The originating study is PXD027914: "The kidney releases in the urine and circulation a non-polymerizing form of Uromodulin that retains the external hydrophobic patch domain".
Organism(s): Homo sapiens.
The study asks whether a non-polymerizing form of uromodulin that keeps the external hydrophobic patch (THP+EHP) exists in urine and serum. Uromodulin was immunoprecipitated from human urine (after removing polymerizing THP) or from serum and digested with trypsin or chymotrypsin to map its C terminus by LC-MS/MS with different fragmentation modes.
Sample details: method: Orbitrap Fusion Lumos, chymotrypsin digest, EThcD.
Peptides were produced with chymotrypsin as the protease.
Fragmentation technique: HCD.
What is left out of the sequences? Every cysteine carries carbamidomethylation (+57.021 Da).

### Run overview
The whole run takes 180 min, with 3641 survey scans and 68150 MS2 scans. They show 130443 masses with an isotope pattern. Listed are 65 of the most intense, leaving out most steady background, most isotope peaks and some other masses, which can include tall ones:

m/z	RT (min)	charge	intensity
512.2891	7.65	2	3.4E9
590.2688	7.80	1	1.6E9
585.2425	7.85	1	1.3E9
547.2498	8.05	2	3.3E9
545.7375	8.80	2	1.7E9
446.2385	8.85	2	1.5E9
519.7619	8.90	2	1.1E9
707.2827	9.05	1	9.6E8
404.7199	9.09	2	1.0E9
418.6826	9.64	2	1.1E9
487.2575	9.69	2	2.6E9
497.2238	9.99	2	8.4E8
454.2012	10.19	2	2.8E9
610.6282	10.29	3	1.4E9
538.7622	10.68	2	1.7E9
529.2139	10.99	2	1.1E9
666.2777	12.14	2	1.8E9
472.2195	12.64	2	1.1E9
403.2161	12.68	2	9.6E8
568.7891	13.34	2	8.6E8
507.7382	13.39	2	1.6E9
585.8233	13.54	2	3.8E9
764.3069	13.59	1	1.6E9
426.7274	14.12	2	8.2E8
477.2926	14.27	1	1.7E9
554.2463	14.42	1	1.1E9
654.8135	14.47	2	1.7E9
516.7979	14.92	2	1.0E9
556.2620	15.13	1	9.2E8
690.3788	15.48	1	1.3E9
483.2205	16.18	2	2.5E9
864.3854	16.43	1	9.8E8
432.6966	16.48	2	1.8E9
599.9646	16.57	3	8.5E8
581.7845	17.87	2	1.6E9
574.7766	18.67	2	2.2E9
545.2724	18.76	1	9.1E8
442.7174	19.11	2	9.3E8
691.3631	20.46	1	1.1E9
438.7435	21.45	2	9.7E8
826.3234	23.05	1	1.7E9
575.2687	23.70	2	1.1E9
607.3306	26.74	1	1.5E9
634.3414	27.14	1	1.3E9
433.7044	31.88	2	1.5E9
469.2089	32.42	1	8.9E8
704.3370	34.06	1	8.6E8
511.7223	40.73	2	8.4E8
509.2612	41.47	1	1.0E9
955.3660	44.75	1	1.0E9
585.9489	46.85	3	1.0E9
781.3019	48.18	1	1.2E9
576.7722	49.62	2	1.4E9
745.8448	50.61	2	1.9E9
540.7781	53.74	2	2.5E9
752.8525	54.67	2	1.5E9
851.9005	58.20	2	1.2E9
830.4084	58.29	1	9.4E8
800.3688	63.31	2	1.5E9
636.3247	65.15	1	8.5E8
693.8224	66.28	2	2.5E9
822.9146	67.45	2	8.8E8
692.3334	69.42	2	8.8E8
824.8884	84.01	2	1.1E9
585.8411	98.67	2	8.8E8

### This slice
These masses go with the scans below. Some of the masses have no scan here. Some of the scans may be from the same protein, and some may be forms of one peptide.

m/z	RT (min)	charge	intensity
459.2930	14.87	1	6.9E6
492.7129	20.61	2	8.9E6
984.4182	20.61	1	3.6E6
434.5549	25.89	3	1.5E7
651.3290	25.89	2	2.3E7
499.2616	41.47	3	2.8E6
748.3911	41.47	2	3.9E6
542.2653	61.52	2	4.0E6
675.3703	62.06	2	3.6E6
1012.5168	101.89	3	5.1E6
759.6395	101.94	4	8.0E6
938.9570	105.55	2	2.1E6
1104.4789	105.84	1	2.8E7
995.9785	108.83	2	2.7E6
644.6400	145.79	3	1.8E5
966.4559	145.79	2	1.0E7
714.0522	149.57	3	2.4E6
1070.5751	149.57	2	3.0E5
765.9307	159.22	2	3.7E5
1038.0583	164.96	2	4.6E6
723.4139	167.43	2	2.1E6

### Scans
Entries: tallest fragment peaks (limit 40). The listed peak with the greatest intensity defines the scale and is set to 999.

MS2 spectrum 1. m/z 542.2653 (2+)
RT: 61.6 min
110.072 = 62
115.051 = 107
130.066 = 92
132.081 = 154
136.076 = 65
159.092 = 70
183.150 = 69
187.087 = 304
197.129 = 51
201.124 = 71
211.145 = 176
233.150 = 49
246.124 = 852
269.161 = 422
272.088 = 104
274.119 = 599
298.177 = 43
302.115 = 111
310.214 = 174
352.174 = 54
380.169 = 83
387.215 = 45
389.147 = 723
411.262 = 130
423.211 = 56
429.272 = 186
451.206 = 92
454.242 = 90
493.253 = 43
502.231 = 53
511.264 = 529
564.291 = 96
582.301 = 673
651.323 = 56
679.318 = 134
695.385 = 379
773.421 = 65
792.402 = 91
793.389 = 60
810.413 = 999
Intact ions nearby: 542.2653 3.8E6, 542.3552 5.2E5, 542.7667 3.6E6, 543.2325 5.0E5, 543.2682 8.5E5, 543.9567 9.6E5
Fragment assignments: 269.16: y2 +HL, 454.24: y4 +GQ, 511.26: y5 +G, 582.30: y6 +A, 695.39: y7 +L, 810.41: y8 +D, 274.12: b2 +SW, 389.15: b3 +D, 502.23: b4 +L, 792.40: y8-H2O, 793.39: y8-NH3, 246.12: a2, 115.05: internal GG, 302.12: internal WD, 380.17: internal GGQH, 110.07: immonium H, 159.09: immonium W
Sequence: SWDLAGGQHL
Confidence: 0.99
Also possible: n/a
From: Neprilysin (MME, P08473)

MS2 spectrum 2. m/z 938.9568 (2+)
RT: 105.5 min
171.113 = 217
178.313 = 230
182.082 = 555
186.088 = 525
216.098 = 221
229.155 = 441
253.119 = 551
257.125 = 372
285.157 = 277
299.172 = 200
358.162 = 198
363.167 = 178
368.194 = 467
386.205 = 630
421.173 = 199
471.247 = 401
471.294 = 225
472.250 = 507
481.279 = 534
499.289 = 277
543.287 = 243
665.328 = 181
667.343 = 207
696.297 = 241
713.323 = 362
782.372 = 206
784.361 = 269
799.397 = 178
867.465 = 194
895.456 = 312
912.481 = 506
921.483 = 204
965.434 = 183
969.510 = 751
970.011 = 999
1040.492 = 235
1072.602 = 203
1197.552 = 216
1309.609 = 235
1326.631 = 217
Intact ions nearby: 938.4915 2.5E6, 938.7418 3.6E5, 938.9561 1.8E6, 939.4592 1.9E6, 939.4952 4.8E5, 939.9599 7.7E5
Fragment assignments: 182.08: y1 +Y, 253.12: y2 +A, 665.33: y7, 965.43: y10 +ADN, 171.11: b2 +GI, 285.16: b3 +N, 386.21: b4 +T, 499.29: b5 +L, 799.40: b8 +GEN, 912.48: b9 +I, 1326.63: b14, 363.17: y3-H2O, 421.17: y4-NH3, 368.19: b4-H2O, 481.28: b5-H2O, 667.34: b7-H2O, 782.37: b8-NH3, 895.46: b9-NH3, 1309.61: b14-NH3, 471.29: a5, 186.09: internal GQ, 216.10: internal NT, 257.13: internal GQA, 299.17: internal NIA
Sequence: GINTLGENIADNGGLGQAY
Confidence: 0.99
Also possible: n/a
From: Neprilysin (MME, P08473)

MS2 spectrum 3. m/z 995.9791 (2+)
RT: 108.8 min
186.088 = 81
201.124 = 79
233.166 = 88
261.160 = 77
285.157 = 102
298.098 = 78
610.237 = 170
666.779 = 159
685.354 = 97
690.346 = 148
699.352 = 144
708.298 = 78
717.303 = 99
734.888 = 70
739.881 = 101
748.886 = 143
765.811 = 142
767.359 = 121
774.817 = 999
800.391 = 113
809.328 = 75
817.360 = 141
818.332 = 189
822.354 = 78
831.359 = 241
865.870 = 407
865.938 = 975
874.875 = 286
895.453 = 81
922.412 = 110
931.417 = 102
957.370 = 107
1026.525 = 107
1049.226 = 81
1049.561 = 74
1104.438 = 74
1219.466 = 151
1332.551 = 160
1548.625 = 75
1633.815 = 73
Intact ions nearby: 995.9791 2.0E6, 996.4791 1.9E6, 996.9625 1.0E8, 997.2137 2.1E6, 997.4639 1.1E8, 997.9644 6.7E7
Fragment assignments: 285.16: b3 +NGI, 1026.53: b10
Sequence: NGINTLGENIADNGGLGQAY
Confidence: 0.60
Also possible: n/a
From: Neprilysin (MME, P08473), if the peptide is right

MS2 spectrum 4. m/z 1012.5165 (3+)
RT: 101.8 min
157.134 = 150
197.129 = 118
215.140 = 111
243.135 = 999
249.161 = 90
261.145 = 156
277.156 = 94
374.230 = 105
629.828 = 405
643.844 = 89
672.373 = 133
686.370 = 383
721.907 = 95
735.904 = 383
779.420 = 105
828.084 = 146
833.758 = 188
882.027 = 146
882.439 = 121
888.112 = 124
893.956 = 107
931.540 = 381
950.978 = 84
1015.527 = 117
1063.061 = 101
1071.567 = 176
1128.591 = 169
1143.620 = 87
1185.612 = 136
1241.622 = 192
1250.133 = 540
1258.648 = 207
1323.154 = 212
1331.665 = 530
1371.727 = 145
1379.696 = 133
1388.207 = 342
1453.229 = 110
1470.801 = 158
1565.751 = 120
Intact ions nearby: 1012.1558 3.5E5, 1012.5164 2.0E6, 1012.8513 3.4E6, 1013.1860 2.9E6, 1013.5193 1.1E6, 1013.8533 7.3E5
Fragment assignments: 261.15: y2 +EL, 374.23: y3 +L, 1565.75: y13, 931.54: b8, 1143.62: b10 +PD, 1258.65: b11 +D, 629.83: b11++, 1371.73: b12 +I, 686.37: b12++, 1470.80: b13 +V, 735.90: b13++, 779.42: b14++ +S, 893.96: b16++ +ND, 950.98: b17++ +N, 1071.57: b19++ +KL, 1128.59: b20++ +N, 1185.61: b21++ +N, 1250.13: b22++ +E, 1331.67: b23++ +Y, 1388.21: b24++ +L, 243.14: y2-H2O, 1241.62: b11-NH3, 1063.06: b19-NH3++, 1323.15: b23-NH3++, 1379.70: b24-NH3++, 157.13: a2, 249.16: internal YL-CO, 277.16: internal YL
Sequence: AIKERIGYPDDIVSNDNKLNNEYLEL
Confidence: 0.99
Also possible: n/a
From: Neprilysin (MME, P08473)

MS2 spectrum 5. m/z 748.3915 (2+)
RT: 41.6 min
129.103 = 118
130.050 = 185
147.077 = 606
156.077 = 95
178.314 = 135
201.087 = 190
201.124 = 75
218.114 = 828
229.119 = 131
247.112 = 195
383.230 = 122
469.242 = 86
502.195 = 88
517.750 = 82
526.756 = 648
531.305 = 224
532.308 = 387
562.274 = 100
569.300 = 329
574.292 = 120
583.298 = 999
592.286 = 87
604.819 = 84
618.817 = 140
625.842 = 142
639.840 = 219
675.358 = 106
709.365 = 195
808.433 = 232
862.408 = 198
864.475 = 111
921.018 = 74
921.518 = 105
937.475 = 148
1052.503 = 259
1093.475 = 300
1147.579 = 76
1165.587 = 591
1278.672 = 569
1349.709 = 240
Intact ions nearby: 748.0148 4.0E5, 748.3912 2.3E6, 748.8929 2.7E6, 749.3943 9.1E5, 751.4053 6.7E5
Fragment assignments: 147.08: y1 +Q, 218.11: y2 +A, 709.37: b7, 808.43: b8 +V, 937.48: b9 +E, 469.24: b9++, 1052.50: b10 +D, 526.76: b10++, 1165.59: b11 +L, 583.30: b11++, 1278.67: b12 +I, 639.84: b12++, 1349.71: b13 +A, 675.36: b13++, 130.05: y1-NH3, 201.09: y2-NH3, 592.29: b6-H2O, 517.75: b10-H2O++, 1147.58: b11-H2O, 574.29: b11-H2O++, 201.12: internal VE-CO, 229.12: internal VE
Sequence: AGESKHVVEDLIAQ
Confidence: 0.99
Also possible: n/a
From: Neprilysin (MME, P08473)

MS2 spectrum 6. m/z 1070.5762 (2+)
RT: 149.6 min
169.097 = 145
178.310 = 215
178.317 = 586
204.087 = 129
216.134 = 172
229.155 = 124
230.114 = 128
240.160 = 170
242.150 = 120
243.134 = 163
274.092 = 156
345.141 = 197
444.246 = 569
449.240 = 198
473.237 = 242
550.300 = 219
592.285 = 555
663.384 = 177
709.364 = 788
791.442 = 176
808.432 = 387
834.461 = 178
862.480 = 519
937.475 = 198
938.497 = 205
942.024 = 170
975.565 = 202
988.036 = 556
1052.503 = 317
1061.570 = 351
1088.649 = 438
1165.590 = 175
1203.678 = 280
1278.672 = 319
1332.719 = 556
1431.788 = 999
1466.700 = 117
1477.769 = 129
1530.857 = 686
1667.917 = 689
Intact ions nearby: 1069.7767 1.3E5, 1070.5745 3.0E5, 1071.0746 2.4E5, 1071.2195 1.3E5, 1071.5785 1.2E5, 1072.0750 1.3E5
Against scan 5, the neutral mass is about 644.37 Da heavier. The peaks in common include scan 5's b7, b8, b9, b10, b11 and b12. Shifted by that mass: that scan's y1 to 791.44 (y6 here), y2 to 862.48 (y7 here).
Fragment assignments: 550.30: y4, 663.38: y5 +I, 791.44: y6 +Q, 862.48: y7 +A, 975.57: y8 +I, 1088.65: y9 +L, 1203.68: y10 +D, 1332.72: y11 +E, 1431.79: y12 +V, 1530.86: y13 +V, 1667.92: y14 +H, 834.46: y14++, 942.02: y16++ +SK, 345.14: b4, 473.24: b5 +K, 709.36: b7 +HV, 808.43: b8 +V, 937.48: b9 +E, 1052.50: b10 +D, 1165.59: b11 +L, 1278.67: b12 +I, 1477.77: b14 +AQ, 938.50: b17++ +IRE, 988.04: b18++ +V, 592.29: b6-H2O, 230.11: a3, 1061.57: p-H2O++, 216.13: internal SK, 242.15: internal QI
Sequence: AGESKHVVEDLIAQIREVF
Confidence: 0.99
Also possible: n/a
From: Neprilysin (MME, P08473)

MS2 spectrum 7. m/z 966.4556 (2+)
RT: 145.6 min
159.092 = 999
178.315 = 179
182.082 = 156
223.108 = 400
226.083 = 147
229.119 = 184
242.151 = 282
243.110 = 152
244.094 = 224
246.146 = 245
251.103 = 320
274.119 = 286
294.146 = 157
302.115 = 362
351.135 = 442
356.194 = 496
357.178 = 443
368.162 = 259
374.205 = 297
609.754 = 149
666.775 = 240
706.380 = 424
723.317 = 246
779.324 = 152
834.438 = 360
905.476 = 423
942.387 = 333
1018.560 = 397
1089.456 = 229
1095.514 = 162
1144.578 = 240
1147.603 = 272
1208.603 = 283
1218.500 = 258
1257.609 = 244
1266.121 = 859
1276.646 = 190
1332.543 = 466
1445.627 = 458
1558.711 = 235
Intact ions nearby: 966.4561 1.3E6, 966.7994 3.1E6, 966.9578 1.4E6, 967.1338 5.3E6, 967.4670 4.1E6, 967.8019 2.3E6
Fragment assignments: 246.15: y2 +NL, 374.21: y3 +Q, 779.32: b6, 942.39: b7 +Y, 1089.46: b8 +F, 1218.50: b9 +E, 609.75: b9++, 1332.54: b10 +N, 666.78: b10++, 1445.63: b11 +I, 723.32: b11++, 1558.71: b12 +I, 229.12: y2-NH3, 356.19: y3-H2O, 357.18: y3-NH3
Sequence: NYKEDEYFENIIQNL
Confidence: 0.99
Also possible: n/a
From: Neprilysin (MME, P08473)

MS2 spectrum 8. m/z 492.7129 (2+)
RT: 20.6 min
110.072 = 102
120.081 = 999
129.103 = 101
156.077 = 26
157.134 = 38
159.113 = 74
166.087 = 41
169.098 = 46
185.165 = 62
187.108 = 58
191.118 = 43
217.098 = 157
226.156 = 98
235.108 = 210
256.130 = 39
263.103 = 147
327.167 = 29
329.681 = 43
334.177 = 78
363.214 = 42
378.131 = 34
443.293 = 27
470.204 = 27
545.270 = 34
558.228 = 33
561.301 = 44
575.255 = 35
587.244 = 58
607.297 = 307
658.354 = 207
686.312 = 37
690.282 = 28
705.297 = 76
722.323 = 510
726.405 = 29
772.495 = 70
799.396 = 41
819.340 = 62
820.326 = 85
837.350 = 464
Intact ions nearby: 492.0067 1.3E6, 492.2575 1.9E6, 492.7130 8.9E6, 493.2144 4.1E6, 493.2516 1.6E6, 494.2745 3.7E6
Fragment assignments: 166.09: y1 +F, 607.30: y5, 722.32: y6 +D, 837.35: y7 +D, 263.10: b2 +FD, 378.13: b3 +D, 705.30: b6 +NGR, 819.34: b7 +N, 820.33: y7-NH3, 235.11: a2, 120.08: immonium F
Sequence: FDDNGRNF
Confidence: 0.99
Also possible: n/a
From: Neprilysin (MME, P08473) (or a close relative)

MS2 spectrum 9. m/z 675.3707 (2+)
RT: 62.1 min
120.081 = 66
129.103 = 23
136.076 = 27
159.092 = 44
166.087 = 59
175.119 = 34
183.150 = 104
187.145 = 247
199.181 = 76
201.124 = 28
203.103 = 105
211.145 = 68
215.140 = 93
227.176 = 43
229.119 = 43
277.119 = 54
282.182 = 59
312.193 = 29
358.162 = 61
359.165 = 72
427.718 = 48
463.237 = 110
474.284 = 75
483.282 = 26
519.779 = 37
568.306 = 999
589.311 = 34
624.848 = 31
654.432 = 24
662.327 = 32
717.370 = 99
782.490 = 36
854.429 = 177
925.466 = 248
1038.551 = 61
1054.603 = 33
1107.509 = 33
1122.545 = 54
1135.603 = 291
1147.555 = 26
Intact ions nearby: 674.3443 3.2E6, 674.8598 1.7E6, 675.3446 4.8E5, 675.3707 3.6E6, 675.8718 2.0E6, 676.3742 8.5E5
Fragment assignments: 854.43: y8, 427.72: y8++, 925.47: y9 +A, 463.24: y9++, 1038.55: y10 +L, 519.78: y10++, 1135.60: y11 +P, 568.31: y11++, 215.14: b2 +LT, 312.19: b3 +P, 187.15: a2, 183.15: internal PL-CO, 211.15: internal PL
Sequence: LTPLAPAPTPERS
Confidence: 0.85
Also possible: n/a

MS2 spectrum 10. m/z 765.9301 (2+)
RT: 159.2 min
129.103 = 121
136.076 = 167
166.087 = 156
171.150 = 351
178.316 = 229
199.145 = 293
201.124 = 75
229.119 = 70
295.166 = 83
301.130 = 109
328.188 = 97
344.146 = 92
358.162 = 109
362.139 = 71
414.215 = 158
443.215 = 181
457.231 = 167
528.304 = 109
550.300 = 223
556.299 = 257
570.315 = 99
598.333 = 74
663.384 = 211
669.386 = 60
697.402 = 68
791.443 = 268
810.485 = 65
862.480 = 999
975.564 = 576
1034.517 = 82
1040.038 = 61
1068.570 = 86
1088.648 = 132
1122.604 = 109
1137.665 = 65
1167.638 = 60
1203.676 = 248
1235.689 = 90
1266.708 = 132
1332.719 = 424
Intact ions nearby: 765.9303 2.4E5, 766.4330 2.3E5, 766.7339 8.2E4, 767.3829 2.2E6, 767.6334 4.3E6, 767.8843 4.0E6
Compared with scan 6, this peptide measures about 609.29 Da lighter. The peaks in common include scan 6's y4, y5, y6, y7, y8, y9, y10 and y11. Shifted by that mass: scan 6's b8 to 199.15 (b2 here), b9 to 328.19 (b3 here), b10 to 443.22 (b4 here), b11 to 556.30 (b5 here), b12 to 669.39 (b6 here).
Fragment assignments: 166.09: y1 +F, 550.30: y4 +REV, 663.38: y5 +I, 791.44: y6 +Q, 862.48: y7 +A, 975.56: y8 +I, 1088.65: y9 +L, 1203.68: y10 +D, 1332.72: y11 +E, 199.15: b2 +VV, 328.19: b3 +E, 443.22: b4 +D, 556.30: b5 +L, 669.39: b6 +I, 1137.67: b10, 1266.71: b11 +E, 171.15: a2, 528.30: a5, 201.12: internal VE-CO, 229.12: internal VE, 344.15: internal VED, 358.16: internal EDL, 457.23: internal VEDL
Sequence: VVEDLIAQIREVF
Confidence: 0.99
Also possible: n/a
From: Neprilysin (MME, P08473)

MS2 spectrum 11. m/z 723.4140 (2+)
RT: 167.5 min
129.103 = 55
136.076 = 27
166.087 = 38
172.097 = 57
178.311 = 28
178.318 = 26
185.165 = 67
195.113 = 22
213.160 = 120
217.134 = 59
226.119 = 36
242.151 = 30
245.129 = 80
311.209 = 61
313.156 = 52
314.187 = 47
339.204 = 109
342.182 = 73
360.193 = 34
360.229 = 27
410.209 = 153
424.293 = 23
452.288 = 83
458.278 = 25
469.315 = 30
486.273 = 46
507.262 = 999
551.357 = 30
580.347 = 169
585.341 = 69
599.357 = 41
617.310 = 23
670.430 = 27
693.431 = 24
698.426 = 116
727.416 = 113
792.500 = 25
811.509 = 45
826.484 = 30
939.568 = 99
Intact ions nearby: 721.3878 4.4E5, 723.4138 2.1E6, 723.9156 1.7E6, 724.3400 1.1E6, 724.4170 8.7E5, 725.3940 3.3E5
Fragment assignments: 166.09: y1 +F, 313.16: y2 +F, 410.21: y3 +P, 507.26: y4 +P, 213.16: b2 +IV, 360.23: b3 +F, 585.34: b6 +PAG, 698.43: b7 +I, 811.51: b8 +L, 939.57: b9 +Q, 185.17: a2, 670.43: a7, 195.11: internal PP, 217.13: internal FP-CO, 226.12: internal QP, 242.15: internal LQ, 245.13: internal FP, 339.20: internal LQP, 342.18: internal PPF, 452.29: internal ILQP, 580.35: internal PAGILQ
Sequence: IVFPAGILQPPFF
Confidence: 0.99
Also possible: n/a
From: Neprilysin (MME, P08473) (or a close relative)

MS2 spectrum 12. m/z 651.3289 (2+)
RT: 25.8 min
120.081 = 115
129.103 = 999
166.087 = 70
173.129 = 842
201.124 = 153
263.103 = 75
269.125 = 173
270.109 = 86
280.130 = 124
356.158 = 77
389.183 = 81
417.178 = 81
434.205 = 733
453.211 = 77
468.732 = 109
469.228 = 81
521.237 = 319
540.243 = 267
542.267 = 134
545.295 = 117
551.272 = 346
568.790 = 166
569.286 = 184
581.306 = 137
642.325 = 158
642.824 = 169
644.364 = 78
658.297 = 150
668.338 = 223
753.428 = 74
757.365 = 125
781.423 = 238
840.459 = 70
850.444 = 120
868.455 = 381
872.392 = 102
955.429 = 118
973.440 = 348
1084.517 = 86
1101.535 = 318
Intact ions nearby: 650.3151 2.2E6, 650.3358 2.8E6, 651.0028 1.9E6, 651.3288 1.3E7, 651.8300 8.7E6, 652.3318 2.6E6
Fragment assignments: 166.09: y1 +F, 280.13: y2 +N, 434.21: y4 +PG, 521.24: y5 +S, 658.30: y6 +H, 757.37: y7 +V, 872.39: y8 +D, 973.44: y9 +T, 1101.54: y10 +K, 551.27: y10++, 201.12: b2 +SI, 545.30: b5 +KTD, 644.36: b6 +V, 781.42: b7 +H, 868.46: b8 +S, 568.79: b11++ +PGN, 263.10: y2-NH3, 417.18: y4-NH3, 955.43: y9-H2O, 1084.52: y10-NH3, 542.27: y10-H2O++, 850.44: b8-H2O, 173.13: a2, 753.43: a7, 840.46: a8, 642.33: p-H2O++, 269.13: internal PGN, 356.16: internal SPGN, 453.21: internal TDVH, 120.08: immonium F, 642.82: p-H2O++ M+1
Sequence: SIKTDVHSPGNF
Confidence: 0.99
Also possible: n/a
From: Neprilysin (MME, P08473)

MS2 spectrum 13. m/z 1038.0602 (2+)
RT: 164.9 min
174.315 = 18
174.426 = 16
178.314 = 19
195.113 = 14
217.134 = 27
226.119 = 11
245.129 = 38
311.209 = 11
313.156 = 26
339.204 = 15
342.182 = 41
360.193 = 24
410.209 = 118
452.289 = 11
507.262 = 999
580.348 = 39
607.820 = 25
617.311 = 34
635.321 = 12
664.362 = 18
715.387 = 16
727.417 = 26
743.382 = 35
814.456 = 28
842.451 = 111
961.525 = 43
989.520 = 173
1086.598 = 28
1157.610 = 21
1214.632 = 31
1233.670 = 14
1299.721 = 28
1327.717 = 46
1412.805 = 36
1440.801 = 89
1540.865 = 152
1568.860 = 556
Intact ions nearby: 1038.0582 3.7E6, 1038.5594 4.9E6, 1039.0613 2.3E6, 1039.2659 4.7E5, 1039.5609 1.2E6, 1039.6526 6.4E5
Against scan 11, the neutral mass is about 629.29 Da heavier. Shared peaks include scan 11's y2, y3 and y4. Moved by the same mass: scan 11's b2 to 842.45 (b8 here), b3 to 989.52 (b9 here), b6 to 1214.63 (b12 here), b7 to 1327.72 (b13 here), b8 to 1440.80 (b14 here).
Fragment assignments: 313.16: y2 +FF, 410.21: y3 +P, 507.26: y4 +P, 635.32: y5 +Q, 1086.60: y10, 1233.67: y11 +F, 743.38: b7, 842.45: b8 +V, 989.52: b9 +F, 1157.61: b11 +PA, 1214.63: b12 +G, 607.82: b12++, 1327.72: b13 +I, 664.36: b13++, 1440.80: b14 +L, 1568.86: b15 +Q, 715.39: a7, 814.46: a8, 961.53: a9, 1299.72: a13, 1412.81: a14, 1540.87: a15, 195.11: internal PP, 217.13: internal FP-CO, 226.12: internal QP, 245.13: internal FP, 339.20: internal LQP, 342.18: internal PPF, 452.29: internal ILQP, 580.35: internal PAGILQ
Sequence: SSGRNQIVFPAGILQPPFF
Confidence: 0.99
Also possible: n/a
From: Neprilysin (MME, P08473)

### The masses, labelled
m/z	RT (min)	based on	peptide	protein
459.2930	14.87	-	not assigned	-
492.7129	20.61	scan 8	FDDNGRNF	MME (or a close relative)
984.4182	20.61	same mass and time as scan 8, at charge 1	FDDNGRNF	MME (or a close relative)
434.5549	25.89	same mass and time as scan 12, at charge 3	SIKTDVHSPGNF	MME
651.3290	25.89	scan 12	SIKTDVHSPGNF	MME
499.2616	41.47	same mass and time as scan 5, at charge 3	AGESKHVVEDLIAQ	MME
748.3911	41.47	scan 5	AGESKHVVEDLIAQ	MME
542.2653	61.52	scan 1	SWDLAGGQHL	MME
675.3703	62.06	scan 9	LTPLAPAPTPERS	-
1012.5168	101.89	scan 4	AIKERIGYPDDIVSNDNKLNNEYLEL	MME
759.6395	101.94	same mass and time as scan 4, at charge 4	AIKERIGYPDDIVSNDNKLNNEYLEL	MME
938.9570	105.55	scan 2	GINTLGENIADNGGLGQAY	MME
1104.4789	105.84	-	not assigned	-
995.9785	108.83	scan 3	NGINTLGENIADNGGLGQAY (uncertain)	MME, if the peptide is right
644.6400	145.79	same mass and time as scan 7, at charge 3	NYKEDEYFENIIQNL	MME
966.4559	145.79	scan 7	NYKEDEYFENIIQNL	MME
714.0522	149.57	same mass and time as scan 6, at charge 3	AGESKHVVEDLIAQIREVF	MME
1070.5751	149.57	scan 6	AGESKHVVEDLIAQIREVF	MME
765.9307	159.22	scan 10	VVEDLIAQIREVF	MME
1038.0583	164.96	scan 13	SSGRNQIVFPAGILQPPFF	MME
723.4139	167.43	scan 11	IVFPAGILQPPFF	MME (or a close relative)

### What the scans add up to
- Scans 1, 2, 4, 5, 6, 7, 8, 10, 11, 12 and 13: 11 peptides of Neprilysin (MME, P08473). These scans cover residues 433-451, 475-515, 547-565, 590-597, 630-639, 641-659 and 706-717 of its 750 residues. 2 of the peptides could also come from a close relative. Scan 3 may belong here too.